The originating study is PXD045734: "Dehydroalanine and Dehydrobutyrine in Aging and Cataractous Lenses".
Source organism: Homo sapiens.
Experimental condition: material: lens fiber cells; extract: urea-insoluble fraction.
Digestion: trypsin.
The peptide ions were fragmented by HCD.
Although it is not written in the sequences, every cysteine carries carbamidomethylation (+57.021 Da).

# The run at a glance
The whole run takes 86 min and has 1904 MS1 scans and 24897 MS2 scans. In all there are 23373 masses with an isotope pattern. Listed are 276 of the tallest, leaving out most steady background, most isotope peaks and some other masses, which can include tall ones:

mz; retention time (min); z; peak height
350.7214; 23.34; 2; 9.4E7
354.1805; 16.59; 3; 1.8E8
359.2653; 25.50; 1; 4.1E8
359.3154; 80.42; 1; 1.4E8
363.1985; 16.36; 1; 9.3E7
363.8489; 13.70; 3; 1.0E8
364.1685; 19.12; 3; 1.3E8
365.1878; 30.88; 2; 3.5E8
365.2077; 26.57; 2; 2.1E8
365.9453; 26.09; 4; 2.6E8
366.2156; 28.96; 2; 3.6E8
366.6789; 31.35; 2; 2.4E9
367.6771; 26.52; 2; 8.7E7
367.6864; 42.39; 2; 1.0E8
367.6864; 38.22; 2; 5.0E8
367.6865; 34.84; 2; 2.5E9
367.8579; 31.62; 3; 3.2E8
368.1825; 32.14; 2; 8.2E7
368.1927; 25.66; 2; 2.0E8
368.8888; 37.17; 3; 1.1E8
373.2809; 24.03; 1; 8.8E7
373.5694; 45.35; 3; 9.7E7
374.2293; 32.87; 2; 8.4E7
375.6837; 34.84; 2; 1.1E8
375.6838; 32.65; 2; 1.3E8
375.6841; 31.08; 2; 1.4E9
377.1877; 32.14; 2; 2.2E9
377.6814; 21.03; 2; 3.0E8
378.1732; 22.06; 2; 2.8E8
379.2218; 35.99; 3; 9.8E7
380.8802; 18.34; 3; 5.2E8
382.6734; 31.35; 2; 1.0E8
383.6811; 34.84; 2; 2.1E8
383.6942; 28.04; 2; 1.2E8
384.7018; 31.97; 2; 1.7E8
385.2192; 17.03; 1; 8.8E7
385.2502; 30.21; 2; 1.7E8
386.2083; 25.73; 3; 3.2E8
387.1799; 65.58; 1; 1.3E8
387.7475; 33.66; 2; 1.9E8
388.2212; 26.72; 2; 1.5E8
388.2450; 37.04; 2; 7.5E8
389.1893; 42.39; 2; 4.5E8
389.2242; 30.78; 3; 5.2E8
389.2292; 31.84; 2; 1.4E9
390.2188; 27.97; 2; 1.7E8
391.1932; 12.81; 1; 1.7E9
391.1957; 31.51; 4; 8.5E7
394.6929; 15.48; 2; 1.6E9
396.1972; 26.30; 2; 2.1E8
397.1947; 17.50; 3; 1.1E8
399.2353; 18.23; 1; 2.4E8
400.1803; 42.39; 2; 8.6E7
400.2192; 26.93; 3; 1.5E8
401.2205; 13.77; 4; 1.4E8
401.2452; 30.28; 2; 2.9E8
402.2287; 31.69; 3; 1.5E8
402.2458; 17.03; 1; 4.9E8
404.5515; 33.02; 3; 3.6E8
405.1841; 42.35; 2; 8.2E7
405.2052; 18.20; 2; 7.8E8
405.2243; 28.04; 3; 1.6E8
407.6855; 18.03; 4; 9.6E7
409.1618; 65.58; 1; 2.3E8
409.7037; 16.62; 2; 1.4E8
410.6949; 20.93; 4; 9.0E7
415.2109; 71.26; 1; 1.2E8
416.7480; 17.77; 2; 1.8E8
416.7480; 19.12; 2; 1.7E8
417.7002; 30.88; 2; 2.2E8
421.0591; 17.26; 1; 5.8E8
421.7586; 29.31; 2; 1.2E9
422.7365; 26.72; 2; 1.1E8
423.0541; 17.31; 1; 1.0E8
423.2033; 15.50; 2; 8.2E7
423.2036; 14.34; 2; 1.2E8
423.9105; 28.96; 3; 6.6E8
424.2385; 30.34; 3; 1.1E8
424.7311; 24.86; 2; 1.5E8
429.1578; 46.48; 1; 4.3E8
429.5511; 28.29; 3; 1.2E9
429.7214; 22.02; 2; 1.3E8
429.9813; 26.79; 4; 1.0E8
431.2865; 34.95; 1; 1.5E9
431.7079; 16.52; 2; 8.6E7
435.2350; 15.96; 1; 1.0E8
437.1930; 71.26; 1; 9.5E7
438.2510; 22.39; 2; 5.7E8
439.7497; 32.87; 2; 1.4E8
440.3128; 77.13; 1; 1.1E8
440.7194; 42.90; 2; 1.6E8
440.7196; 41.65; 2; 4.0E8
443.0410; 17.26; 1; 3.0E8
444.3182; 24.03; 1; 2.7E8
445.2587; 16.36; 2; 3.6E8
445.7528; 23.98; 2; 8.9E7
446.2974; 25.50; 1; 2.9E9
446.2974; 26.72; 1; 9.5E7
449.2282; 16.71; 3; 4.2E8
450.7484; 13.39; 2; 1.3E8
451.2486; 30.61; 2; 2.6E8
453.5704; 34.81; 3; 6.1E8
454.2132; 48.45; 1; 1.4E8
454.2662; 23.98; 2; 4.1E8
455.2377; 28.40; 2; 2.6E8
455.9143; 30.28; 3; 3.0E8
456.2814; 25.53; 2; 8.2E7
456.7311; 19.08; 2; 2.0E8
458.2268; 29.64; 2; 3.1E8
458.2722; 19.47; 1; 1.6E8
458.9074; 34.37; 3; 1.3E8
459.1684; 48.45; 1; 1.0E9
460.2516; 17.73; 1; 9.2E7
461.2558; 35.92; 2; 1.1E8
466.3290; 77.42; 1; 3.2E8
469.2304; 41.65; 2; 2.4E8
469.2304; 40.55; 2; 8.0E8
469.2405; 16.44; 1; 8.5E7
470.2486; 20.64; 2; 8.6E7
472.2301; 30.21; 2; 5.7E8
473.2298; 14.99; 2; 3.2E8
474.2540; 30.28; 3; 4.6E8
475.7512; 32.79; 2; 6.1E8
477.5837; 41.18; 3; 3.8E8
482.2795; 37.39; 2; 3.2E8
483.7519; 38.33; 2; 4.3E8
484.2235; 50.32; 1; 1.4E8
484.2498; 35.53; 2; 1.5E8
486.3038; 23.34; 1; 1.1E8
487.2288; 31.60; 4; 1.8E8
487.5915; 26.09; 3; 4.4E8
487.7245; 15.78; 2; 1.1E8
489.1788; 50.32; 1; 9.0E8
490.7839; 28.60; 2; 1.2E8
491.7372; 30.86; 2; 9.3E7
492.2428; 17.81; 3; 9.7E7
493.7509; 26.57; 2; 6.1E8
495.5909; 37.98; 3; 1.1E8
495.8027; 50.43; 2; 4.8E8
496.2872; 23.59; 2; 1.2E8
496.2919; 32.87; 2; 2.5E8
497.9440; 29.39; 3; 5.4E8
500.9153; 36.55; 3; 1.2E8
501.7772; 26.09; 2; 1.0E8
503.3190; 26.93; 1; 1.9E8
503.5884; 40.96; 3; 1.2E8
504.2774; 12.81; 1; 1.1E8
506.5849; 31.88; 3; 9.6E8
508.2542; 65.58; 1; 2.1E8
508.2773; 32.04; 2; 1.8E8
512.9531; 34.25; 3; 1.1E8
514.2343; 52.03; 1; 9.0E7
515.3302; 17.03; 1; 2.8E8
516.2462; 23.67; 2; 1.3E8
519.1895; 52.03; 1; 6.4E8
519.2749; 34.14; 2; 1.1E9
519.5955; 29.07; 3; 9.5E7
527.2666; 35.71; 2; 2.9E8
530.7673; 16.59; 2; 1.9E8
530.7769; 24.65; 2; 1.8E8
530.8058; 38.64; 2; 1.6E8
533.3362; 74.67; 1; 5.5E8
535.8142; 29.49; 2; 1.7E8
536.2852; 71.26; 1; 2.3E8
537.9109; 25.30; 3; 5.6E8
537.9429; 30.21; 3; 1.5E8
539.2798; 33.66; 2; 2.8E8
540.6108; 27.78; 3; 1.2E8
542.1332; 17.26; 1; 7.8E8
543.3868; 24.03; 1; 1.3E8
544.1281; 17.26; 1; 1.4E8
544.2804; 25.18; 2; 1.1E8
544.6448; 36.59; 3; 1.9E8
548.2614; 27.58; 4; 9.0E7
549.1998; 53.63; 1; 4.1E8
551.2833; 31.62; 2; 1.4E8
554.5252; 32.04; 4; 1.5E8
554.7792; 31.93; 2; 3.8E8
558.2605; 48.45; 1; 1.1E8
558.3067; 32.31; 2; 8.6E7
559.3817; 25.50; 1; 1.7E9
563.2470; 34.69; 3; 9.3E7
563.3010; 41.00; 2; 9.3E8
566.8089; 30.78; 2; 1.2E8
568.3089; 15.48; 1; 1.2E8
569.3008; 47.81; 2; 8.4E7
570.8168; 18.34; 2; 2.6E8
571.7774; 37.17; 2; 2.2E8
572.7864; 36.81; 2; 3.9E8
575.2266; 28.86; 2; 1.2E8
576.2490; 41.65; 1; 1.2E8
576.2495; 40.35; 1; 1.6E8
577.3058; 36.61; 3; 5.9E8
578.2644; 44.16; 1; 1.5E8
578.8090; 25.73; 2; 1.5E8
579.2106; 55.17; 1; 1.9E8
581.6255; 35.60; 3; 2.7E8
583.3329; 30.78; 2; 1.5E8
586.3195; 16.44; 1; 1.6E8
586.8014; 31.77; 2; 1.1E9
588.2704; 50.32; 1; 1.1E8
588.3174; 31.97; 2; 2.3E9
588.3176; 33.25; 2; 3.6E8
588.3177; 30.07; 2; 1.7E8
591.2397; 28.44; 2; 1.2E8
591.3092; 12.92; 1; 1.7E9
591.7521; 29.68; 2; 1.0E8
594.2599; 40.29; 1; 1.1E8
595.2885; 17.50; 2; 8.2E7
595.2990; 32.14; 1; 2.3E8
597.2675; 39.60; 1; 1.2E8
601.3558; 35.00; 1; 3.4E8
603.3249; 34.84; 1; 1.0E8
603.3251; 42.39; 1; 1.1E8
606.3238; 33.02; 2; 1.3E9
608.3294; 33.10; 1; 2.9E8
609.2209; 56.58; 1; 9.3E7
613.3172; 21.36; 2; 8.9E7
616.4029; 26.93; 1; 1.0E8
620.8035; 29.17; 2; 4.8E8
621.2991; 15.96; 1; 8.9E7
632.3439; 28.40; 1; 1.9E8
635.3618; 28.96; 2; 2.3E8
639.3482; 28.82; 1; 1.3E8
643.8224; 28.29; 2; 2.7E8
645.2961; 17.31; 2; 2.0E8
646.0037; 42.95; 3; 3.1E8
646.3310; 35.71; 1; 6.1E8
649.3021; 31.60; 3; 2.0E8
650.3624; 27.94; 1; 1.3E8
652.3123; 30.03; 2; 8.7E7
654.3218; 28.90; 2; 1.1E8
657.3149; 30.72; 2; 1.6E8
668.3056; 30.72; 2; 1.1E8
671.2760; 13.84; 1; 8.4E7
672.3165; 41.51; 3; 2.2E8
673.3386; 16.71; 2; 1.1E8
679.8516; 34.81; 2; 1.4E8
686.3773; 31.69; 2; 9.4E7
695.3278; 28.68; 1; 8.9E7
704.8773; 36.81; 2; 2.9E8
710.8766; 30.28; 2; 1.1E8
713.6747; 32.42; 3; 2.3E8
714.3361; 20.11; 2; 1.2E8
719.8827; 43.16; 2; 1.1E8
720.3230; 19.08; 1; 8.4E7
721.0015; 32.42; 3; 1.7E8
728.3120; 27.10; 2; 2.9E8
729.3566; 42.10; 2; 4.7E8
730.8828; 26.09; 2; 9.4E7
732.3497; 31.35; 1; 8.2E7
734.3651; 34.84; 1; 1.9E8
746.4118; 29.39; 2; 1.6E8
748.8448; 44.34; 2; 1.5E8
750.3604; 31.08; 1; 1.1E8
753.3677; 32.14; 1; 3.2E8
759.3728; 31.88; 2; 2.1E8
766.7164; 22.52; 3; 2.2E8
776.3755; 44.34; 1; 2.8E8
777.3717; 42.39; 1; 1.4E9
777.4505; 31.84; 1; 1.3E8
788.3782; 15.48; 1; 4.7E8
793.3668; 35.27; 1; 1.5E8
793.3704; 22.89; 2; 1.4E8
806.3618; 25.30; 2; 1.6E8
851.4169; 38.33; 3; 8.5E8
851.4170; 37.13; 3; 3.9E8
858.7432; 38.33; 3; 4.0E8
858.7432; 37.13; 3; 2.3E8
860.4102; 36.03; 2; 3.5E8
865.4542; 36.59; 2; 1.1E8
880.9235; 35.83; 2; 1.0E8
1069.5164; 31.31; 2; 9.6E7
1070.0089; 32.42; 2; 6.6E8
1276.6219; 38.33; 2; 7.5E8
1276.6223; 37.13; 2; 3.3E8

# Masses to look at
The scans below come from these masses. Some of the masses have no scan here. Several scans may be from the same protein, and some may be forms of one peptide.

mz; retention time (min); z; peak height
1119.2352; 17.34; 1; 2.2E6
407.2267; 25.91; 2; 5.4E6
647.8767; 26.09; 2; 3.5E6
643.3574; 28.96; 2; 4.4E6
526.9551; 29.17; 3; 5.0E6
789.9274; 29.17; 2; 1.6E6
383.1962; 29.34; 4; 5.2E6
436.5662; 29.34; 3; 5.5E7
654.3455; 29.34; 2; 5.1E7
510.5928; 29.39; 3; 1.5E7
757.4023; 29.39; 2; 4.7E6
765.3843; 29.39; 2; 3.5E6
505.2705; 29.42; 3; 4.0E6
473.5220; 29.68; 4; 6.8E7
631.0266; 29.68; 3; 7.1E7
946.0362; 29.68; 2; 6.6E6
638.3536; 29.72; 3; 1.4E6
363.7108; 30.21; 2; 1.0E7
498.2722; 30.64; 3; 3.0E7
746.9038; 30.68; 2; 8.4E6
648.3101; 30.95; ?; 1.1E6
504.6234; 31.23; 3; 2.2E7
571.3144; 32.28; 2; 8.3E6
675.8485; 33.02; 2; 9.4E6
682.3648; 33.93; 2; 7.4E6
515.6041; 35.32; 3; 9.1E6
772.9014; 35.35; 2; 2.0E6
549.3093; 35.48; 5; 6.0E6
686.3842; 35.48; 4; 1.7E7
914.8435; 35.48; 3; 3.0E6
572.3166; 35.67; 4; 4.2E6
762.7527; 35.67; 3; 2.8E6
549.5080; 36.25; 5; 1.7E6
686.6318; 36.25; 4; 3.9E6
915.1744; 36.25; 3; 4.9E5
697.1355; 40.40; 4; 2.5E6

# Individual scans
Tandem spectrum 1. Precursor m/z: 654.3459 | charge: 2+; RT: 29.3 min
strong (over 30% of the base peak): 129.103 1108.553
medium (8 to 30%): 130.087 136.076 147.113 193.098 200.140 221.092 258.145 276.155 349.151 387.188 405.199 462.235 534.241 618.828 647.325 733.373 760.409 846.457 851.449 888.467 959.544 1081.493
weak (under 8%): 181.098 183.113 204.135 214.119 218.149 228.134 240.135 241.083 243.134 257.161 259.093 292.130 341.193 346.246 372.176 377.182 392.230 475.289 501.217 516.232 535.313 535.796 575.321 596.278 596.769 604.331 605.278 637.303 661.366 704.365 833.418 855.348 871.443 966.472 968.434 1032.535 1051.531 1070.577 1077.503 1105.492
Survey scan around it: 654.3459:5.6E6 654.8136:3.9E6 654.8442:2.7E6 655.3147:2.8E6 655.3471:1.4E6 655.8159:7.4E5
Explained peaks:
y1 +K: 147.113
y2 +E: 276.155
y3 +E: 405.199
y4 +E: 534.241
y5 +L: 647.325
y6 +L: 760.409
y7 +Q: 888.467
y8 +Y: 1051.531
y9 +G: 1108.553
y10++ +K: 618.828
b2 +AK: 200.140
b3 +G: 257.161
b6 +YQL: 661.366
b9 +LEE: 1032.535
y1-H2O: 129.103
y1-NH3: 130.087
y2-H2O: 258.145
y3-H2O: 387.188
y4-H2O: 516.232
y7-NH3: 871.443
b2-NH3: 183.113
b3-NH3: 240.135
internal GY-CO: 193.098
internal GY: 221.092
internal EE-H2O: 241.083
internal LE: 243.134
internal EE: 259.093
internal YQ: 292.130
internal GYQ: 349.151
internal LEE: 372.176
internal GYQL: 462.235
internal LEEE: 501.217
immonium Y: 136.076
Best match: AKGYQLLEEEK (0.99)
Source protein: Gap junction alpha-8 protein (GJA8, P48165)

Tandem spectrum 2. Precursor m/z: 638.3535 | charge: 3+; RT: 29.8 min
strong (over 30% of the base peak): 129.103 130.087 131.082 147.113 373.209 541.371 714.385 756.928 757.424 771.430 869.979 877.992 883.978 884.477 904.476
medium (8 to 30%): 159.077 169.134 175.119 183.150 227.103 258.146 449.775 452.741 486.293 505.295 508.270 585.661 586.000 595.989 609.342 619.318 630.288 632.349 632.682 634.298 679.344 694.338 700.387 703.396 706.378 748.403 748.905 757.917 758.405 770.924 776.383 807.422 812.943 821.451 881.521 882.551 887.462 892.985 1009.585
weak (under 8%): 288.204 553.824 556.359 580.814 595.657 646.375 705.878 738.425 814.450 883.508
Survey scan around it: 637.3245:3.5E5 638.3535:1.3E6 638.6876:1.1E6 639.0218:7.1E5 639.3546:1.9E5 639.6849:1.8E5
Explained peaks:
y1 +K: 147.113
y3 +PE: 373.209
y4 +I: 486.293
y6 +GE(+21.98): 694.338
y7 +L: 807.422
y8 +P: 904.476
y8++: 452.741
y14++: 821.451
y15++ +L: 877.992
y15+++: 585.661
y16+++ +A: 609.342
b2 +SA: 159.077
b5 +LKR: 556.359
b8 +PVE: 881.521
b9 +Q: 1009.585
b9++: 505.295
b10++ +P: 553.824
b13++ +LGE(+21.98): 714.385
b14++ +I: 770.924
b16++ +PE: 883.978
y1-H2O: 129.103
y1-NH3: 130.087
y2-H2O: 258.146
y13-H2O++: 748.403
y14-NH3++: 812.943
b13-NH3++: 705.878
a2: 131.082
prec-H2O+++: 632.349
prec-NH3+++: 632.682
internal PE: 227.103
y15+++ isotope: 586.000
b13-NH3++ isotope: 706.378
y13-H2O++ isotope: 748.905
b14++ isotope: 771.430
b16++ isotope: 884.477
Best match: SALKRPVEQPLGEIPEK, carrying a sodium ion in place of a proton (+21.982 Da) at an undetermined site (0.90)
Source protein: Gap junction alpha-8 protein (GJA8, P48165)

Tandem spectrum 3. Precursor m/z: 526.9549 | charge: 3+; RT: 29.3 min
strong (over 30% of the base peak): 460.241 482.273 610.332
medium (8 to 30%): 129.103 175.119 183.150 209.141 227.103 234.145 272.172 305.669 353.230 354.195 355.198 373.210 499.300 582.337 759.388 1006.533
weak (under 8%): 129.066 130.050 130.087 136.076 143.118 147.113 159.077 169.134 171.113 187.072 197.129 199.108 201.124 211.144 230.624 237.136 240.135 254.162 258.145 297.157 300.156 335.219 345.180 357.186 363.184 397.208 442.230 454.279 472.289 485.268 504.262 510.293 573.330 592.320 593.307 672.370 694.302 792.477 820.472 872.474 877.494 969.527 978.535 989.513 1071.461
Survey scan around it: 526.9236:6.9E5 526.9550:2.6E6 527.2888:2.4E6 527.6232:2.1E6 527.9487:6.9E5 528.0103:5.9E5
Explained peaks:
y2 +KS: 234.145
y3 +E: 363.184
y4 +P: 460.241
y4++: 230.624
y5 +I: 573.330
y7 +GE: 759.388
y8 +L: 872.474
y9 +P: 969.527
y9++: 485.268
b2 +RP: 254.162
b3 +V: 353.230
b4 +E: 482.273
b5 +Q: 610.332
b5++: 305.669
b6++ +P: 354.195
b7 +L: 820.472
b8 +G: 877.494
b9 +E: 1006.533
y3-H2O: 345.180
y4-H2O: 442.230
b2-NH3: 237.136
b3-H2O: 335.219
b5-H2O: 592.320
b5-NH3: 593.307
b5-NH3++: 297.157
b9-NH3: 989.513
a4: 454.279
a5: 582.337
a7: 792.477
a9: 978.535
internal LG-CO: 143.118
internal GE-CO: 159.077
internal PV-CO: 169.134
internal LG: 171.113
internal PL-CO: 183.150
internal GE: 187.072
internal PV: 197.129
internal PE-CO: 199.108
internal PL: 211.144
internal PE: 227.103
internal EK-H2O: 240.135
internal EK: 258.145
internal LGE: 300.156
internal PEK: 355.198
internal PLGE: 397.208
internal PLGEI: 510.293
Best match: RPVEQPLGEIPEKS (0.99)
Source protein: Gap junction alpha-8 protein (GJA8, P48165)

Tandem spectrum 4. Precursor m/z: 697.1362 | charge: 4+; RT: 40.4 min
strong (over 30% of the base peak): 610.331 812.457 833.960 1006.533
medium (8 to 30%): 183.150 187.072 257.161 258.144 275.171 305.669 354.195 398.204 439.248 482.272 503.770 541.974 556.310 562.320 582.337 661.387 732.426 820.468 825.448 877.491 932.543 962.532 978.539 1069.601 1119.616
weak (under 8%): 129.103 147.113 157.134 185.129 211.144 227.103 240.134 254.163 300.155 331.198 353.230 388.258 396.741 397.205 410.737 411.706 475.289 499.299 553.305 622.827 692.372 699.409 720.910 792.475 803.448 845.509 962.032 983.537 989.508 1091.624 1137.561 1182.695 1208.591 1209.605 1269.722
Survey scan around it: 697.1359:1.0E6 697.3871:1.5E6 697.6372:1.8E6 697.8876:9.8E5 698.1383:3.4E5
Relative to scan 3, this peptide measures about 1206.67 Da heavier. Shared peaks include scan 3's b3, b4, b5, b5++, b6++, b7, b8 and b9. Shifted by that mass, divided by the ion's charge: scan 3's y4++ to 833.960 (y15++ here).
Explained peaks:
y1 +K: 147.113
y2 +Q: 275.171
y3 +I: 388.258
y4 +S: 475.289
y5 +S: 562.320
y6 +V: 661.387
y6++: 331.198
y7 +A: 732.426
y8 +I: 845.509
y9 +S: 932.543
y10 +H: 1069.601
y11 +L: 1182.695
y12 +S: 1269.722
y13++ +K(+43.01): 720.910
y15++ +PE: 833.960
y15+++: 556.310
y18++ +GEI: 983.537
b2 +RP: 254.163
b3 +V: 353.230
b4 +E: 482.272
b5 +Q: 610.331
b5++: 305.669
b6++ +P: 354.195
b7 +L: 820.468
b7++: 410.737
b8 +G: 877.491
b8++: 439.248
b9 +E: 1006.533
b9++: 503.770
b10 +I: 1119.616
y1-H2O: 129.103
y2-H2O: 257.161
y2-NH3: 258.144
y15-NH3++: 825.448
b7-NH3: 803.448
b9-NH3: 989.508
a5: 582.337
a7: 792.475
a9: 978.539
a10: 1091.624
internal IA-CO: 157.134
internal PL-CO: 183.150
internal IA: 185.129
internal GE: 187.072
internal PL: 211.144
internal PE: 227.103
internal LGE: 300.155
internal PLGE: 397.205
internal PEK(+43.01): 398.204
Best match: RPVEQPLGEIPEK(+43.01)SLHSIAVSSIQK (0.90)
Source protein: Gap junction alpha-8 protein (GJA8, P48165)

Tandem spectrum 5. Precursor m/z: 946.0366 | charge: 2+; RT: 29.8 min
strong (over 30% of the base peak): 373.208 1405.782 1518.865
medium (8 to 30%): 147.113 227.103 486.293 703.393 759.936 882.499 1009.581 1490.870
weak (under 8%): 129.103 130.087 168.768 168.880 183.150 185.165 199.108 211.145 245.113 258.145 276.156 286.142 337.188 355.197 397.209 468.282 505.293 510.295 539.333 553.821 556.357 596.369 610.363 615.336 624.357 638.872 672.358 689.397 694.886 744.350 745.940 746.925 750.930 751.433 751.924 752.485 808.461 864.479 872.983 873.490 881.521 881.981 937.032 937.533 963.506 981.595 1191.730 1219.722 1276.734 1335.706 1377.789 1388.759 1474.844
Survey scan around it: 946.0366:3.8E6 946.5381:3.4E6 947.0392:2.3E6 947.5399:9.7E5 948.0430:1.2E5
Relative to scan 2, the neutral mass is about 21.98 Da lighter. The peaks in common include that scan's b5, b8, b9, b9++, b10++, y1, y3 and y4. Moved by the same mass, divided by the ion's charge: that scan's b13++ to 703.393, b14++ to 759.936, b16++ to 872.983, y6 to 672.358, y8 to 882.499.
Explained peaks:
y1 +K: 147.113
y2 +E: 276.156
y3 +P: 373.208
y4 +I: 486.293
y5 +E: 615.336
y6 +G: 672.358
y8 +PL: 882.499
y12: 1335.706
b5: 556.357
b7 +PV: 752.485
b8 +E: 881.521
b9 +Q: 1009.581
b9++: 505.293
b10++ +P: 553.821
b11 +L: 1219.722
b11++: 610.363
b12 +G: 1276.734
b12++: 638.872
b13 +E: 1405.782
b13++: 703.393
b14 +I: 1518.865
b14++: 759.936
b15++ +P: 808.461
b16++ +E: 872.983
y1-H2O: 129.103
y1-NH3: 130.087
y2-H2O: 258.145
y3-H2O: 355.197
y4-H2O: 468.282
b5-NH3: 539.333
b13-NH3: 1388.759
b13-NH3++: 694.886
b14-H2O++: 750.930
a13: 1377.789
a14: 1490.870
prec-H2O++: 937.032
internal PL-CO: 183.150
internal PE-CO: 199.108
internal PL: 211.145
internal PE: 227.103
internal PLGE: 397.209
internal PLGEI: 510.295
b14-H2O++ isotope: 751.433
b16++ isotope: 873.490
Best match: SALKRPVEQPLGEIPEK (0.99)
Source protein: Gap junction alpha-8 protein (GJA8, P48165)

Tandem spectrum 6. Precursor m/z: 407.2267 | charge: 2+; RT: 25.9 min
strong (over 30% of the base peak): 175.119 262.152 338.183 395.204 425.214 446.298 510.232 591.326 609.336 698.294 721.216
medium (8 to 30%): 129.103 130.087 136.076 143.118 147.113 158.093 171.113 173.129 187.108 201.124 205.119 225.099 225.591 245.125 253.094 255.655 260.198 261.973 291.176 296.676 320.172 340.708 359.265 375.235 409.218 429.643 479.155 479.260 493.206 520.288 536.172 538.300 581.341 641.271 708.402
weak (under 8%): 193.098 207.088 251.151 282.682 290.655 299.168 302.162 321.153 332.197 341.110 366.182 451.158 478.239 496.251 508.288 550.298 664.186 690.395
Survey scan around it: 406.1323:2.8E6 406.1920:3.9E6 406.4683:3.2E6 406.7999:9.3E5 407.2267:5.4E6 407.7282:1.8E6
Explained peaks:
y2 +VS: 205.119
b2 +SL: 201.124
b3 +H: 338.183
b4 +S: 425.214
b5 +I: 538.300
b6 +A: 609.336
b7 +V: 708.402
y2-H2O: 187.108
b3-H2O: 320.172
b5-H2O: 520.288
b6-H2O: 591.326
b7-H2O: 690.395
a2: 173.129
a6: 581.341
internal HSIA: 409.218
Best match: SLHSIAVS (0.99)
Source protein: Gap junction alpha-8 protein (GJA8, P48165)

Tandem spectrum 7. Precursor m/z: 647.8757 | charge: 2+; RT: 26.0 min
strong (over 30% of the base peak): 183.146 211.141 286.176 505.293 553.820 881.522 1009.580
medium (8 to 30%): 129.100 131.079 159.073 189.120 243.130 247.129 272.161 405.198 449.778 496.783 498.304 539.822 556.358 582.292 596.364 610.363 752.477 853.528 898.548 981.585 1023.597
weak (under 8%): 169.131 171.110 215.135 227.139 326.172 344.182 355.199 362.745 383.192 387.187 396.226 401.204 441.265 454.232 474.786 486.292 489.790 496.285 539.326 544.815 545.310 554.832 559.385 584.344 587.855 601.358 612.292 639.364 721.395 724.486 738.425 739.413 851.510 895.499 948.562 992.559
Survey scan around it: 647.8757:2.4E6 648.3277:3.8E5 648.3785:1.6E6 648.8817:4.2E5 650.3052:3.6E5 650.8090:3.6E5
Compared with scan 5, the neutral mass is about 596.32 Da lighter. Shared peaks include that scan's b5, b7, b8, b9, b9++, b10++ and b11++. Shifted by that mass: scan 5's y8 to 286.176 (y3 here).
Explained peaks:
y3 +PLG: 286.176
y8: 895.499
y9 +K: 1023.597
b3 +SAL: 272.161
b5 +KR: 556.358
b7 +PV: 752.477
b8 +E: 881.522
b8++: 441.265
b9 +Q: 1009.580
b9++: 505.293
b10++ +P: 553.820
b11++ +L: 610.363
y4-H2O: 396.226
y7-H2O: 721.395
b5-NH3: 539.326
b9-NH3: 992.559
b9-H2O++: 496.285
b9-NH3++: 496.783
b10-H2O++: 544.815
b10-NH3++: 545.310
b11-H2O++: 601.358
a7: 724.486
a8: 853.528
a9: 981.585
prec-NH3++: 639.364
internal PVE: 326.172
internal PVEQ: 454.232
Best match: SALKRPVEQPLG (0.99)
Source protein: Gap junction alpha-8 protein (GJA8, P48165)

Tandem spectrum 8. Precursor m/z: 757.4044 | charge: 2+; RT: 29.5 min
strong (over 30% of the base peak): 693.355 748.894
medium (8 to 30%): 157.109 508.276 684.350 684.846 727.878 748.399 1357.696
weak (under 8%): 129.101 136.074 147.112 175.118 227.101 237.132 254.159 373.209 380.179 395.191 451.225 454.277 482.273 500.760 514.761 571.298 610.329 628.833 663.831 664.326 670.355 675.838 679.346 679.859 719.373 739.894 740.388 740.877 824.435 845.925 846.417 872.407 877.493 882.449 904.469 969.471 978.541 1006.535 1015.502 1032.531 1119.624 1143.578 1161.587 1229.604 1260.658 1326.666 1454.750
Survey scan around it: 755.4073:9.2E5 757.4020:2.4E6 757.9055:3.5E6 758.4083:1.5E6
Against scan 2, this peptide measures about 399.24 Da lighter. Recurring here: scan 2's y1 and y8. Moved by the same mass, divided by the ion's charge: scan 2's b8 to 482.273 (b4 here), b9 to 610.329 (b5 here), b16++ to 684.350 (b12++ here).
Explained peaks:
y1 +K: 147.112
y3 +PE(+21.98): 395.191
y4 +I: 508.276
y8: 904.469
y9 +Q: 1032.531
y10 +E: 1161.587
y11 +V: 1260.658
y12 +P: 1357.696
y12++: 679.346
b2 +RP: 254.159
b4 +VE: 482.273
b5 +Q: 610.329
b8 +PLG: 877.493
b9 +E: 1006.535
b10 +I: 1119.624
b12++ +PE(+21.98): 684.350
y1-H2O: 129.101
y9-NH3: 1015.502
y10-H2O: 1143.578
y12-H2O++: 670.355
b2-NH3: 237.132
b12-NH3++: 675.838
a4: 454.277
a9: 978.541
prec-H2O++: 748.399
prec-NH3++: 748.894
b12++ isotope: 684.846
Best match: RPVEQPLGEIPEK and a sodium ion in place of a proton (+21.982 Da), position not fixed by the fragments (0.90)
Source protein: Gap junction alpha-8 protein (GJA8, P48165)

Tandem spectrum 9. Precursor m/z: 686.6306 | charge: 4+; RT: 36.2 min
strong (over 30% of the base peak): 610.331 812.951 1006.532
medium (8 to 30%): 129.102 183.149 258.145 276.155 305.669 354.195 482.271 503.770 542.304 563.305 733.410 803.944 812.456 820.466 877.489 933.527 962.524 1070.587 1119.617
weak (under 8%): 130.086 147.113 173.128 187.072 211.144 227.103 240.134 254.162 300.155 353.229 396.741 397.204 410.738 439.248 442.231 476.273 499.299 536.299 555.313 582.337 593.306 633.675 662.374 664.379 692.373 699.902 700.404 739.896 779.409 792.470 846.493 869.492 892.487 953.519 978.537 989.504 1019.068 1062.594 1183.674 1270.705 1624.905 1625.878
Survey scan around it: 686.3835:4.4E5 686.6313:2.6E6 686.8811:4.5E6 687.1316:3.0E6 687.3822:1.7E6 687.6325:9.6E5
Relative to scan 4, this peptide measures about 42.02 Da lighter. The peaks in common include scan 4's b7, b7++, b8, b8++, b9, b9++, b10 and y1. Moved by the same mass, divided by the ion's charge: that scan's y13++ to 699.902, y15++ to 812.951, y15+++ to 542.304, y18++ to 962.524.
Explained peaks:
y1 +K: 147.113
y2 +Q(+0.98): 276.155
y4 +SI: 476.273
y5 +S: 563.305
y6 +V: 662.374
y7 +A: 733.410
y8 +I: 846.493
y9 +S: 933.527
y10 +H: 1070.587
y11 +L: 1183.674
y12 +S: 1270.705
y13++ +K: 699.902
y15 +PE: 1624.905
y15++: 812.951
y15+++: 542.304
y16++ +I: 869.492
y18++ +GE: 962.524
y19++ +L: 1019.068
b2 +RP: 254.162
b3 +V: 353.229
b4 +E: 482.271
b5 +Q: 610.331
b5++: 305.669
b6++ +P: 354.195
b7 +L: 820.466
b7++: 410.738
b8 +G: 877.489
b8++: 439.248
b9 +E: 1006.532
b9++: 503.770
b10 +I: 1119.617
y1-H2O: 129.102
y1-NH3: 130.086
y2-H2O: 258.145
y15-H2O++: 803.944
y18-H2O++: 953.519
b5-NH3: 593.306
b9-NH3: 989.504
a5: 582.337
a7: 792.470
a9: 978.537
internal PL-CO: 183.149
internal GE: 187.072
internal PL: 211.144
internal PE: 227.103
internal LGE: 300.155
internal PEKS: 442.231
internal PEKSL: 555.313
internal PEKSLH: 692.373
y13++ isotope: 700.404
Best match: RPVEQPLGEIPEKSLHSIAVSSIQ(+0.98)K (0.99)
Source protein: Gap junction alpha-8 protein (GJA8, P48165)

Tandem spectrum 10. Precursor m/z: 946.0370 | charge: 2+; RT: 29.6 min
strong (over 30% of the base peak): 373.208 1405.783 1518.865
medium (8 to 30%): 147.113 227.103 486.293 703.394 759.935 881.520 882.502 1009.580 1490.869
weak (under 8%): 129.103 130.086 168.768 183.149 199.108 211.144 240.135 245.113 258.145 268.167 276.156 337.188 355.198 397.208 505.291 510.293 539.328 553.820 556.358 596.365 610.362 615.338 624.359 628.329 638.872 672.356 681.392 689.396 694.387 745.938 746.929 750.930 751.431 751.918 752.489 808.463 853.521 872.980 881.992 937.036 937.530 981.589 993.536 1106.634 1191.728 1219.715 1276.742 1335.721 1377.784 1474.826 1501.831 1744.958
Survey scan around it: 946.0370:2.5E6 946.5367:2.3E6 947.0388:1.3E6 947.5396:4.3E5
The same precursor as scan 5 and at about the same time. Recurring here: scan 5's y1, y2, y3, y4, y5, y6, y8 and y12.
Explained peaks:
y1 +K: 147.113
y2 +E: 276.156
y3 +P: 373.208
y4 +I: 486.293
y5 +E: 615.338
y6 +G: 672.356
y8 +PL: 882.502
y12: 1335.721
b5: 556.358
b8 +PVE: 881.520
b9 +Q: 1009.580
b9++: 505.291
b10 +P: 1106.634
b10++: 553.820
b11 +L: 1219.715
b11++: 610.362
b12 +G: 1276.742
b12++: 638.872
b13 +E: 1405.783
b13++: 703.394
b14 +I: 1518.865
b14++: 759.935
b15++ +P: 808.463
b16 +E: 1744.958
b16++: 872.980
y1-H2O: 129.103
y1-NH3: 130.086
y2-H2O: 258.145
y3-H2O: 355.198
b5-NH3: 539.328
b13-H2O++: 694.387
b14-NH3: 1501.831
b14-H2O++: 750.930
b14-NH3++: 751.431
a8: 853.521
a9: 981.589
a11: 1191.728
a13: 1377.784
a14: 1490.869
prec-H2O++: 937.036
prec-NH3++: 937.530
internal PL-CO: 183.149
internal PE-CO: 199.108
internal PL: 211.144
internal PE: 227.103
internal PLG: 268.167
internal PLGE: 397.208
internal PLGEI: 510.293
Best match: SALKRPVEQPLGEIPEK (0.99)
Source protein: Gap junction alpha-8 protein (GJA8, P48165)

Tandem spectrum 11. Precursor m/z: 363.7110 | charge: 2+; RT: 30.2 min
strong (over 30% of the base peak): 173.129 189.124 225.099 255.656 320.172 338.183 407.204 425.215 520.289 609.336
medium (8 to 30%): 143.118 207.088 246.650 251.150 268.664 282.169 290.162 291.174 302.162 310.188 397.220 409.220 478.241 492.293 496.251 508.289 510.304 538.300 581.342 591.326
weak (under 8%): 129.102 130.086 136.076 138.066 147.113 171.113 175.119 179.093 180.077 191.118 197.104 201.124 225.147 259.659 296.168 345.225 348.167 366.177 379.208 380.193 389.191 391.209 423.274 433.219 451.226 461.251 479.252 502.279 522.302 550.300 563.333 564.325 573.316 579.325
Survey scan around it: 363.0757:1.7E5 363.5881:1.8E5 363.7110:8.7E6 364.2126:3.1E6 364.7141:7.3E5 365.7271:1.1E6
Against scan 6, this peptide measures about 87.03 Da lighter. Recurring here: scan 6's b2, b3, b4, b5 and b6.
Explained peaks:
y2 +AV: 189.124
b2 +SL: 201.124
b3 +H: 338.183
b4 +S: 425.215
b5 +I: 538.300
b6 +A: 609.336
y2-H2O: 171.113
y5-H2O: 508.289
b3-H2O: 320.172
b4-H2O: 407.204
b5-H2O: 520.289
b6-H2O: 591.326
b6-H2O++: 296.168
a2: 173.129
a3: 310.188
a4: 397.220
a5: 510.304
a6: 581.342
internal HS-CO: 197.104
internal HS-H2O: 207.088
internal HS: 225.099
internal LH: 251.150
internal HSIA: 409.220
Best match: SLHSIAV (0.95)
Source protein: Gap junction alpha-8 protein (GJA8, P48165)

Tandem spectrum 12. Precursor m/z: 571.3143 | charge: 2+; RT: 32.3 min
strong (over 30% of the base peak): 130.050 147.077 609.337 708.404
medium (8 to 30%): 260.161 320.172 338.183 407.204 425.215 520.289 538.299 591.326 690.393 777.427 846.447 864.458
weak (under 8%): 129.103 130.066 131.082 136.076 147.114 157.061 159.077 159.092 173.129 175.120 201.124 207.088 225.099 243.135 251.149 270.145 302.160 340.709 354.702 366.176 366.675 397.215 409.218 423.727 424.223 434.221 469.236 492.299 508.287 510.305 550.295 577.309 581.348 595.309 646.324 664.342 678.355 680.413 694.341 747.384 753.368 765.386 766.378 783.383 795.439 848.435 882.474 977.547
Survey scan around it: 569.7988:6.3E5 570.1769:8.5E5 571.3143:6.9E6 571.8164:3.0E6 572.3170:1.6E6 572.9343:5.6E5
Compared with scan 6, the neutral mass is about 328.18 Da heavier. Recurring here: that scan's b2, b3, b4, b5, b6 and b7.
Explained peaks:
y1 +Q: 147.077
y2 +I: 260.161
y4 +SS: 434.221
b2 +SL: 201.124
b3 +H: 338.183
b4 +S: 425.215
b5 +I: 538.299
b6 +A: 609.337
b7 +V: 708.404
b7++: 354.702
b8 +S: 795.439
b9 +S: 882.474
y1-NH3: 130.050
y2-NH3: 243.135
b3-H2O: 320.172
b4-H2O: 407.204
b5-H2O: 520.289
b6-H2O: 591.326
b7-H2O: 690.393
b8-H2O: 777.427
b9-H2O: 864.458
b10-H2O: 977.547
a2: 173.129
a5: 510.305
a7: 680.413
internal HS-H2O: 207.088
internal HS: 225.099
internal LH: 251.149
internal HSIA: 409.218
Best match: SLHSIAVSSIQ (0.99)
Source protein: Gap junction alpha-8 protein (GJA8, P48165)

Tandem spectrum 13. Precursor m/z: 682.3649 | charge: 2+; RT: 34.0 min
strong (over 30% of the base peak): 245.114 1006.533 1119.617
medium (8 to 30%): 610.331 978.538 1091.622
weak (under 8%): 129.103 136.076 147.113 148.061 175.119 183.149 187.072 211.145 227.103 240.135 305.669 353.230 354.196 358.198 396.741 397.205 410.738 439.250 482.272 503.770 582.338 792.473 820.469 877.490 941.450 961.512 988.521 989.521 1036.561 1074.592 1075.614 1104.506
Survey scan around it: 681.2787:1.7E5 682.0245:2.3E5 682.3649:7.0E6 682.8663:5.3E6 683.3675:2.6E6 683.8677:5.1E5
Compared with scan 3, this peptide measures about 215.13 Da lighter. The peaks in common include that scan's b3, b4, b5, b6++, b7, b8 and b9. Shifted by that mass: scan 3's y3 to 148.061 (y1 here), y4 to 245.114 (y2 here), y5 to 358.198 (y3 here).
Explained peaks:
y1 +E: 148.061
y2 +P: 245.114
y3 +I: 358.198
b3 +RPV: 353.230
b4 +E: 482.272
b5 +Q: 610.331
b6++ +P: 354.196
b7 +L: 820.469
b7++: 410.738
b8 +G: 877.490
b8++: 439.250
b9 +E: 1006.533
b9++: 503.770
b10 +I: 1119.617
y2-H2O: 227.103
b9-H2O: 988.521
a5: 582.338
a7: 792.473
a9: 978.538
a10: 1091.622
internal PL-CO: 183.149
internal GE: 187.072
internal PL: 211.145
Best match: RPVEQPLGEIPE (0.99)
Source protein: Gap junction alpha-8 protein (GJA8, P48165)

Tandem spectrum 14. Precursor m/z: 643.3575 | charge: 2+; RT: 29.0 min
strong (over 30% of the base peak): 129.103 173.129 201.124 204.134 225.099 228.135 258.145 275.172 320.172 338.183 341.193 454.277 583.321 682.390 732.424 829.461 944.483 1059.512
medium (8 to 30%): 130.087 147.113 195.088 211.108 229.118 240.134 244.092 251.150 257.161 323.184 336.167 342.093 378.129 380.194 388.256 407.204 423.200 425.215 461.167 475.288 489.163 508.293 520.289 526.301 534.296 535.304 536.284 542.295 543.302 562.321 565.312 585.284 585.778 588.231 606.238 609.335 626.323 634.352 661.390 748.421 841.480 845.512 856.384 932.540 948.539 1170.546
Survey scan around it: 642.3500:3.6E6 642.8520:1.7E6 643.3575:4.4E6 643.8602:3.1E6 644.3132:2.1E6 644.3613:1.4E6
Explained peaks: no ion series assigned
Best match: unidentified

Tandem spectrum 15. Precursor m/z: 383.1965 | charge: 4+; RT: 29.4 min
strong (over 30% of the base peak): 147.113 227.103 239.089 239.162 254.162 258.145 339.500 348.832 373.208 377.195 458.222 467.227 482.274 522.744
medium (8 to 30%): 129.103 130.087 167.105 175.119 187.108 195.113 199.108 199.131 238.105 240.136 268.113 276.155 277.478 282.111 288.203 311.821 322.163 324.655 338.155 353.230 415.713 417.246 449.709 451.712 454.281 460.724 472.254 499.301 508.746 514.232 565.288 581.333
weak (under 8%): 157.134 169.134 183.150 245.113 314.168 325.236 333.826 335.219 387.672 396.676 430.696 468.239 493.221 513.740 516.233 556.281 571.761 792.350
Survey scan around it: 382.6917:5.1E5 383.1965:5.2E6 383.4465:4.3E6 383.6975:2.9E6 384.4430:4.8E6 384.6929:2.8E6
Explained peaks: no ion series assigned
Best match: no reliable match

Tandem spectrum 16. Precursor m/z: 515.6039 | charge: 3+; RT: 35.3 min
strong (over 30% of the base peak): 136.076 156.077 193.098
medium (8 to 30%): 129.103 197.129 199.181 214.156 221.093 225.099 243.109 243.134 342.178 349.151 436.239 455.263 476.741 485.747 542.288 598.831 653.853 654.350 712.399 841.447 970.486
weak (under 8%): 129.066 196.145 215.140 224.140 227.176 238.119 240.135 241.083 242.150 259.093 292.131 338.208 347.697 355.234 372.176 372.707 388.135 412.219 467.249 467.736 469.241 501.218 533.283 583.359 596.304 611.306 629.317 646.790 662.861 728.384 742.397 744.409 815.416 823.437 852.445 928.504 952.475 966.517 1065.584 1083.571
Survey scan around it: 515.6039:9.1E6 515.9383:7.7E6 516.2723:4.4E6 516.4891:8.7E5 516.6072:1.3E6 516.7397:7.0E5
Explained peaks:
y1 +H: 156.077
y2 +S: 243.109
y3 +V: 342.178
y4 +I: 455.263
y5 +K: 583.359
y6 +E: 712.399
y7 +E: 841.447
y8 +E: 970.486
y8++: 485.747
y9 +L: 1083.571
y9++: 542.288
y10++ +L: 598.831
y11++ +Q: 662.861
b2 +GY: 221.093
b3 +Q: 349.151
y2-H2O: 225.099
y6-H2O++: 347.697
y7-H2O: 823.437
y7-H2O++: 412.219
y8-H2O: 952.475
y8-H2O++: 476.741
y9-H2O++: 533.283
y11-H2O++: 653.853
y11-NH3++: 654.350
a2: 193.098
internal LL-CO: 199.181
internal QL-CO: 214.156
internal LE-CO: 215.140
internal LL: 227.176
internal EE-H2O: 241.083
internal QL: 242.150
internal LE: 243.134
internal EE: 259.093
internal YQ: 292.131
internal QLL: 355.234
internal LEE: 372.176
internal EEE: 388.135
internal LEEE: 501.218
immonium Y: 136.076
Best match: GYQLLEEEKIVSH (0.99)
Source protein: Gap junction alpha-8 protein (GJA8, P48165)

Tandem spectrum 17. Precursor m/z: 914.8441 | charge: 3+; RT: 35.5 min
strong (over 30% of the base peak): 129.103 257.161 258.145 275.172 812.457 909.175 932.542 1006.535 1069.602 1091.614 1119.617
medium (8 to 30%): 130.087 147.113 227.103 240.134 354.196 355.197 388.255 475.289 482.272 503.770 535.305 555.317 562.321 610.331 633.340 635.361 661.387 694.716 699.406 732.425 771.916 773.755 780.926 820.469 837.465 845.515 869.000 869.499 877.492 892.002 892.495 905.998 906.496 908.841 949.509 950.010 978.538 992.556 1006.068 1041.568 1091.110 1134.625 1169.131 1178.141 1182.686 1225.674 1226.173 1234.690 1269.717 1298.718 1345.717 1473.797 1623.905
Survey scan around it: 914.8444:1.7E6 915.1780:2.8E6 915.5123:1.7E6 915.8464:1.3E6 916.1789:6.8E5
Relative to scan 9, this peptide measures about 0.98 Da lighter. Recurring here: that scan's b5, b6++, b7, b8, b9, b9++, b10 and y1. Moved by the same mass: that scan's y2 to 275.172, y4 to 475.289, y5 to 562.321, y6 to 661.387, y7 to 732.425.
Explained peaks:
y1 +K: 147.113
y2 +Q: 275.172
y3 +I: 388.255
y4 +S: 475.289
y5 +S: 562.321
y6 +V: 661.387
y7 +A: 732.425
y8 +I: 845.515
y9 +S: 932.542
y10 +H: 1069.602
y10++: 535.305
y11 +L: 1182.686
y12 +S: 1269.717
y12++: 635.361
y13++ +K: 699.406
y15 +PE: 1623.905
y15++: 812.457
y16++ +I: 869.000
b4: 482.272
b5 +Q: 610.331
b6++ +P: 354.196
b7 +L: 820.469
b8 +G: 877.492
b9 +E: 1006.535
b9++: 503.770
b10 +I: 1119.617
b12 +PE: 1345.717
b13 +K: 1473.797
b14++ +S: 780.926
b15++ +L: 837.465
b16++ +H: 905.998
b17++ +S: 949.509
b19++ +IA: 1041.568
b20++ +V: 1091.110
b21++ +S: 1134.625
b22++ +S: 1178.141
b23++ +I: 1234.690
b24++ +Q: 1298.718
y1-H2O: 129.103
y1-NH3: 130.087
y2-H2O: 257.161
y2-NH3: 258.145
b14-H2O++: 771.916
b22-H2O++: 1169.131
b23-H2O++: 1225.674
b23-NH3++: 1226.173
a9: 978.538
prec-H2O+++: 908.841
prec-NH3+++: 909.175
internal PE: 227.103
internal PEK: 355.197
internal PEKSL: 555.317
y16++ isotope: 869.499
b16++ isotope: 906.496
b17++ isotope: 950.010
b20++ isotope: 1091.614
Best match: RPVEQPLGEIPEKSLHSIAVSSIQK (0.99)
Source protein: Gap junction alpha-8 protein (GJA8, P48165)

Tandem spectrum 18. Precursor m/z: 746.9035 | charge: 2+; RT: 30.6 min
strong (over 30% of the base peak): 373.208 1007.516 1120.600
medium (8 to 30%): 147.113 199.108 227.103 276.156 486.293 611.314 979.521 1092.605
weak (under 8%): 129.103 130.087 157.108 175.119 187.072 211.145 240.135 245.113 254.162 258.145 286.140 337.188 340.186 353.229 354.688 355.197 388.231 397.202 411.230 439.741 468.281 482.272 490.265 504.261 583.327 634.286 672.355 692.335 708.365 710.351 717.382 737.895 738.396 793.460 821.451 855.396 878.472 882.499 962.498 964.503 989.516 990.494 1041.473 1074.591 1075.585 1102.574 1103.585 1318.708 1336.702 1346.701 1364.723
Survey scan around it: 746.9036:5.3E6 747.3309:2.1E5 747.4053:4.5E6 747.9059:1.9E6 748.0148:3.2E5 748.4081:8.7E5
Relative to scan 9, the neutral mass is about 1250.70 Da lighter. Shared peaks include that scan's b2, b3, b4 and y1.
Explained peaks:
y1 +K: 147.113
y2 +E: 276.156
y3 +P: 373.208
y4 +I: 486.293
y6 +GE: 672.355
y8 +PL: 882.499
y12: 1336.702
b2 +RP: 254.162
b3 +V: 353.229
b4 +E: 482.272
b5 +Q(+0.98): 611.314
b6 +P: 708.365
b6++: 354.688
b7 +L: 821.451
b7++: 411.230
b8 +G: 878.472
b8++: 439.741
b9 +E: 1007.516
b9++: 504.261
b10 +I: 1120.600
b12 +PE: 1346.701
y1-H2O: 129.103
y1-NH3: 130.087
y2-H2O: 258.145
y3-H2O: 355.197
y4-H2O: 468.281
b9-NH3: 990.494
a7: 793.460
a9: 979.521
a10: 1092.605
a12: 1318.708
prec-H2O++: 737.895
prec-NH3++: 738.396
internal GE: 187.072
internal Q(+0.98)P-CO: 199.108
internal PL: 211.145
internal Q(+0.98)P: 227.103
internal Q(+0.98)PL: 340.186
Best match: RPVEQ(+0.98)PLGEIPEK (0.99)
Source protein: Gap junction alpha-8 protein (GJA8, P48165)

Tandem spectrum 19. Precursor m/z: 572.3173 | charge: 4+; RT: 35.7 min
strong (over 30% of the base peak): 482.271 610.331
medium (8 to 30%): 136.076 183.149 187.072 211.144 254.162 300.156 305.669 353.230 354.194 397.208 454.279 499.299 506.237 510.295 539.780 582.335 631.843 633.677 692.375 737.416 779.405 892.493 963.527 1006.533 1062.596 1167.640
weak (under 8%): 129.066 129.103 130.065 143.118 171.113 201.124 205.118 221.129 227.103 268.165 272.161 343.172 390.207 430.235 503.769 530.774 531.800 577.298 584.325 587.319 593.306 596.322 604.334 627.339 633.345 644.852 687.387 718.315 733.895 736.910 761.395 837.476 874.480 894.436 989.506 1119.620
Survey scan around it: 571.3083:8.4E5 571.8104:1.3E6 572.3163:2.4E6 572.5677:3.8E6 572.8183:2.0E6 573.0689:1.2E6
Relative to scan 17, the neutral mass is about 456.27 Da lighter. The peaks in common include scan 17's b4, b5, b6++, b9, b9++, b10 and b15++. Moved by the same mass, divided by the ion's charge: scan 17's y6 to 205.118 (y2 here), y15 to 1167.640 (y11 here), y15++ to 584.325 (y11++ here).
Explained peaks:
y2 +VS: 205.118
y11: 1167.640
y11++: 584.325
y14++ +GEI: 733.895
b2 +RP: 254.162
b3 +V: 353.230
b4 +E: 482.271
b5 +Q: 610.331
b5++: 305.669
b6++ +P: 354.194
b9 +LGE: 1006.533
b9++: 503.769
b10 +I: 1119.620
b13++ +PEK: 737.416
b15++ +SL: 837.476
b16+++ +H: 604.334
b17+++ +S: 633.345
b5-NH3: 593.306
b9-NH3: 989.506
a4: 454.279
a5: 582.335
internal LG-CO: 143.118
internal LG: 171.113
internal PL-CO: 183.149
internal GE: 187.072
internal SL: 201.124
internal PL: 211.144
internal PE: 227.103
internal PLG: 268.165
internal SIA: 272.161
internal LGE: 300.156
internal PLGE: 397.208
internal PLGEI: 510.295
internal PEKSLH: 692.375
b17+++ isotope: 633.677
Best match: RPVEQPLGEIPEKSLHSIAVS (0.99)
Source protein: Gap junction alpha-8 protein (GJA8, P48165)

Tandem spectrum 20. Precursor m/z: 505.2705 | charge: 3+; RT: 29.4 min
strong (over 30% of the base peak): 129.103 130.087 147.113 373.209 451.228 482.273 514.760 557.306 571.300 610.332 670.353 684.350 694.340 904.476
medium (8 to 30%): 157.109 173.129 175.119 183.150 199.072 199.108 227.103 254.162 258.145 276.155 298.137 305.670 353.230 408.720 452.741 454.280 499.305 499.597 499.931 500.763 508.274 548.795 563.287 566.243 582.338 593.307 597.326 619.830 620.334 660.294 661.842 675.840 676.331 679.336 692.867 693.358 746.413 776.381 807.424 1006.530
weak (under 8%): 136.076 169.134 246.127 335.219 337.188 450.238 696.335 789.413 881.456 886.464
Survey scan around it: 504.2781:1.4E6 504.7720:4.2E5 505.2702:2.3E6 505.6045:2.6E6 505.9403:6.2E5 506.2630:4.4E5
Same neutral mass as scan 8, in a different charge state and at about the same time. A modification may sit on another residue here, which would move the fragments between the two sites. Recurring here: scan 8's b2, b4, b5, b12++, y1 and y8.
Explained peaks:
y1 +K: 147.113
y2 +E: 276.155
y3 +P: 373.209
y6 +GE(+21.98)I: 694.340
y7 +L: 807.424
y8 +P: 904.476
y8++: 452.741
b2 +RP: 254.162
b3 +V: 353.230
b4 +E: 482.273
b5 +Q: 610.332
b5++: 305.670
b9++: 514.760
b10++ +I: 571.300
b11++ +P: 619.830
b12++ +E: 684.350
y1-H2O: 129.103
y1-NH3: 130.087
y2-H2O: 258.145
y6-H2O: 676.331
y7-H2O: 789.413
y8-H2O: 886.464
y12-H2O++: 670.353
b3-H2O: 335.219
b5-NH3: 593.307
b12-NH3++: 675.840
a4: 454.280
a5: 582.338
prec-NH3+++: 499.597
internal PE-CO: 199.108
internal PE: 227.103
prec-NH3+++ isotope: 499.931
b11++ isotope: 620.334
Best match: RPVEQPLGEIPEK with a sodium ion in place of a proton (+21.982 Da); the site is not settled (0.90)
Source protein: Gap junction alpha-8 protein (GJA8, P48165)

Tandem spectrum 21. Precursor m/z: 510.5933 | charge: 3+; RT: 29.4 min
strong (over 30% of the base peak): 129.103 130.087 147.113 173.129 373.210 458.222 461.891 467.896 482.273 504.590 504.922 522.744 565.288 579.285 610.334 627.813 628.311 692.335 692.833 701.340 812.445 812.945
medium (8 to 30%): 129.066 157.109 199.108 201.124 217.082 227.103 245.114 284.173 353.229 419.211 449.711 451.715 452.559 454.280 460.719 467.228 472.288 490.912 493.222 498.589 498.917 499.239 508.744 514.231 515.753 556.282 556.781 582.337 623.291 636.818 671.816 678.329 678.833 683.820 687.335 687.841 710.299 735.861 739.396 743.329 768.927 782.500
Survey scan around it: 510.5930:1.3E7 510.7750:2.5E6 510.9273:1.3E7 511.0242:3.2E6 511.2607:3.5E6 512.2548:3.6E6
Against scan 8, this peptide measures about 15.96 Da heavier. Shared peaks include that scan's b4, b5 and y1. Shifted by that mass, divided by the ion's charge: scan 8's b12++ to 692.335, y12++ to 687.335.
Explained peaks:
y1 +K: 147.113
y3 +PE: 373.210
y6 +GE(+37.95)I: 710.299
y8++ +PL: 460.719
y12++: 687.335
b3 +RPV: 353.229
b4 +E: 482.273
b5 +Q: 610.334
b9++: 522.744
b10++ +I: 579.285
b11++ +P: 627.813
b12++ +E: 692.335
y1-H2O: 129.103
y1-NH3: 130.087
y8-H2O++: 451.715
y9-H2O++: 515.753
y12-H2O++: 678.329
b9-NH3++: 514.231
b12-NH3++: 683.820
a4: 454.280
a5: 582.337
prec-H2O+++: 504.590
prec-NH3+++: 504.922
internal PE-CO: 199.108
internal PE: 227.103
b11++ isotope: 628.311
y12-H2O++ isotope: 678.833
y12++ isotope: 687.841
b12++ isotope: 692.833
Best match: RPVEQPLGEIPEK with a calcium ion in place of two protons (+37.947 Da); the site is not settled (0.90)
Source protein: Gap junction alpha-8 protein (GJA8, P48165)

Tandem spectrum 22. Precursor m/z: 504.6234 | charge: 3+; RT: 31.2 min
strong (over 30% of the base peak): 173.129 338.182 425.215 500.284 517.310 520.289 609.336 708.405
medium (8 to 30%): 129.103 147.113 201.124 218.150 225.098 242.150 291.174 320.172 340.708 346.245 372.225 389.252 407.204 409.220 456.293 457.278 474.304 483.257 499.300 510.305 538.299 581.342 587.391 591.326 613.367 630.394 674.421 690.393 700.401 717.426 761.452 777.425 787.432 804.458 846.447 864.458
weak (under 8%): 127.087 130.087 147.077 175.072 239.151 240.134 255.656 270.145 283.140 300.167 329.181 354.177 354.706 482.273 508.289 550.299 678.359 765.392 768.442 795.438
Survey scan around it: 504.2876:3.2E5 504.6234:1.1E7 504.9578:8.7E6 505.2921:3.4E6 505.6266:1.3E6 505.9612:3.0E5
Compared with scan 12, this peptide measures about 370.23 Da heavier. The peaks in common include that scan's b2, b3, b4, b5, b6, b7, b7++ and b8. Moved by the same mass: scan 12's y1 to 517.310 (y4 here), y2 to 630.394 (y5 here), y4 to 804.458 (y7 here).
Explained peaks:
y1 +K: 147.113
y2 +A: 218.150
y3 +K(+43.01): 389.252
y4 +Q: 517.310
y5 +I: 630.394
y6 +S: 717.426
y7 +S: 804.458
b2 +SL: 201.124
b3 +H: 338.182
b4 +S: 425.215
b5 +I: 538.299
b6 +A: 609.336
b7 +V: 708.405
b7++: 354.706
b8 +S: 795.438
y1-H2O: 129.103
y1-NH3: 130.087
y3-NH3: 372.225
y4-H2O: 499.300
y4-NH3: 500.284
y5-NH3: 613.367
y6-NH3: 700.401
y7-NH3: 787.432
b3-H2O: 320.172
b4-H2O: 407.204
b5-H2O: 520.289
b6-H2O: 591.326
b7-H2O: 690.393
b8-H2O: 777.425
b9-H2O: 864.458
a2: 173.129
a5: 510.305
a6: 581.342
internal SS-CO: 147.077
internal SS: 175.072
internal HS: 225.098
internal IQ: 242.150
internal QK(+43.01): 300.167
internal SIQ: 329.181
internal HSIA: 409.220
Best match: SLHSIAVSSIQK(+43.01)AK (0.90)
Source protein: Gap junction alpha-8 protein (GJA8, P48165)

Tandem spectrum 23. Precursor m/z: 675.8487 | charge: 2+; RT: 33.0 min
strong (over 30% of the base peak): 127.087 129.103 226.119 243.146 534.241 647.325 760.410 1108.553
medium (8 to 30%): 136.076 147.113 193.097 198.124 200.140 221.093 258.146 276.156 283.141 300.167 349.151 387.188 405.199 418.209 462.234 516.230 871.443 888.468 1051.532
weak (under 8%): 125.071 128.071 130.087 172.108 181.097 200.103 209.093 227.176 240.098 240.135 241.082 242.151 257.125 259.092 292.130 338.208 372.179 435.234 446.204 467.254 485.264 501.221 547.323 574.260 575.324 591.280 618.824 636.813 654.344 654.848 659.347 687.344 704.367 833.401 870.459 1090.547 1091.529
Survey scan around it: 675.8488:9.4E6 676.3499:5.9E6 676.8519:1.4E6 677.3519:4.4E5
Against scan 1, the neutral mass is about 43.01 Da heavier. Shared peaks include that scan's y2, y3, y4, y5, y6, y7, y8 and y9. Moved by the same mass: scan 1's b2 to 243.146, b3 to 300.167, b6 to 704.367.
Explained peaks:
y1 +K: 147.113
y2 +E: 276.156
y3 +E: 405.199
y4 +E: 534.241
y5 +L: 647.325
y6 +L: 760.410
y7 +Q: 888.468
y8 +Y: 1051.532
y9 +G: 1108.553
b2 +AK(+43.01): 243.146
b3 +G: 300.167
b6 +YQL: 704.367
y1-H2O: 129.103
y1-NH3: 130.087
y2-H2O: 258.146
y3-H2O: 387.188
y4-H2O: 516.230
y7-H2O: 870.459
y7-NH3: 871.443
y9-H2O: 1090.547
y9-NH3: 1091.529
b2-NH3: 226.119
b3-NH3: 283.141
b4-NH3: 446.204
b5-NH3: 574.260
b6-NH3: 687.344
internal GY-CO: 193.097
internal GY: 221.093
internal LL: 227.176
internal EE-H2O: 241.082
internal QL: 242.151
internal EE: 259.092
internal YQ: 292.130
internal GYQ: 349.151
internal LEE: 372.179
internal GYQL: 462.234
internal LLEE: 485.264
internal LEEE: 501.221
immonium Y: 136.076
Best match: AK(+43.01)GYQLLEEEK (0.75) or (+43.01)-AKGYQLLEEEK (0.15)
Same sequence; the site is what is uncertain.
Source protein: Gap junction alpha-8 protein (GJA8, P48165)

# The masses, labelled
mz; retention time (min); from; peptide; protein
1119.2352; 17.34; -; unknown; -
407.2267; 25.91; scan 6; SLHSIAVS; GJA8
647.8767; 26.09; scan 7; SALKRPVEQPLG; GJA8
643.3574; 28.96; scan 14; unknown; -
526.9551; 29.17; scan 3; RPVEQPLGEIPEKS; GJA8
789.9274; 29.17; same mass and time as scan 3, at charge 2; RPVEQPLGEIPEKS; GJA8
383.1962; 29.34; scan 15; unknown; -
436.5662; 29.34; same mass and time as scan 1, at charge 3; AKGYQLLEEEK; GJA8
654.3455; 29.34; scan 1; AKGYQLLEEEK; GJA8
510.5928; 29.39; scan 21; RPVEQPLGEIPEK plus a calcium ion in place of two protons (+37.947 Da), site not determined; GJA8
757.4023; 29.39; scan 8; RPVEQPLGEIPEK, carrying a sodium ion in place of a proton (+21.982 Da) at an undetermined site; GJA8
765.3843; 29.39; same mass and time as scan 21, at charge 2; RPVEQPLGEIPEK with a calcium ion in place of two protons (+37.947 Da) (unlocalised); GJA8
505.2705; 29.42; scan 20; RPVEQPLGEIPEK + a sodium ion in place of a proton (+21.982 Da) (site open); GJA8
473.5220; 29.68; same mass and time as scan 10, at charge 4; SALKRPVEQPLGEIPEK; GJA8
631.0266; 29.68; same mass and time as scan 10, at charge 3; SALKRPVEQPLGEIPEK; GJA8
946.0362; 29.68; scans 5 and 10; SALKRPVEQPLGEIPEK; GJA8
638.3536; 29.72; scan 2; SALKRPVEQPLGEIPEK with a sodium ion in place of a proton (+21.982 Da) (unlocalised); GJA8
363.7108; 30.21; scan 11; SLHSIAV; GJA8
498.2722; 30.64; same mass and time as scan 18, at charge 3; RPVEQ(+0.98)PLGEIPEK; GJA8
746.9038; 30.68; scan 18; RPVEQ(+0.98)PLGEIPEK; GJA8
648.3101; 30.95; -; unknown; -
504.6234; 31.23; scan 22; SLHSIAVSSIQK(+43.01)AK; GJA8
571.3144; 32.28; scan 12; SLHSIAVSSIQ; GJA8
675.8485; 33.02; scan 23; AK(+43.01)GYQLLEEEK (site uncertain); GJA8
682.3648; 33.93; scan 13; RPVEQPLGEIPE; GJA8
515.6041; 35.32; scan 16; GYQLLEEEKIVSH; GJA8
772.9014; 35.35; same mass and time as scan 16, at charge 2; GYQLLEEEKIVSH; GJA8
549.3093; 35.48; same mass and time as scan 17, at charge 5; RPVEQPLGEIPEKSLHSIAVSSIQK; GJA8
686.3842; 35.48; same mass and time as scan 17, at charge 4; RPVEQPLGEIPEKSLHSIAVSSIQK; GJA8
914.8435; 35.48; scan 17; RPVEQPLGEIPEKSLHSIAVSSIQK; GJA8
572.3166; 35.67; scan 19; RPVEQPLGEIPEKSLHSIAVS; GJA8
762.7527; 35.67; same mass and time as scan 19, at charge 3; RPVEQPLGEIPEKSLHSIAVS; GJA8
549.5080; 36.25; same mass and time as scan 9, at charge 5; RPVEQPLGEIPEKSLHSIAVSSIQ(+0.98)K; GJA8
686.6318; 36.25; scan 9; RPVEQPLGEIPEKSLHSIAVSSIQ(+0.98)K; GJA8
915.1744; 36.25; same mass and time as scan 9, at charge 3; RPVEQPLGEIPEKSLHSIAVSSIQ(+0.98)K; GJA8
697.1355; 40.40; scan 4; RPVEQPLGEIPEK(+43.01)SLHSIAVSSIQK; GJA8

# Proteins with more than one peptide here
- Scans 1, 2, 3, 4, 5, 6, 7, 8, 9, 10, 11, 12, 13, 16, 17, 18, 19, 20, 21, 22 and 23: 13 peptides of Gap junction alpha-8 protein (GJA8, P48165). These scans cover residues 234-277 of its 433 residues.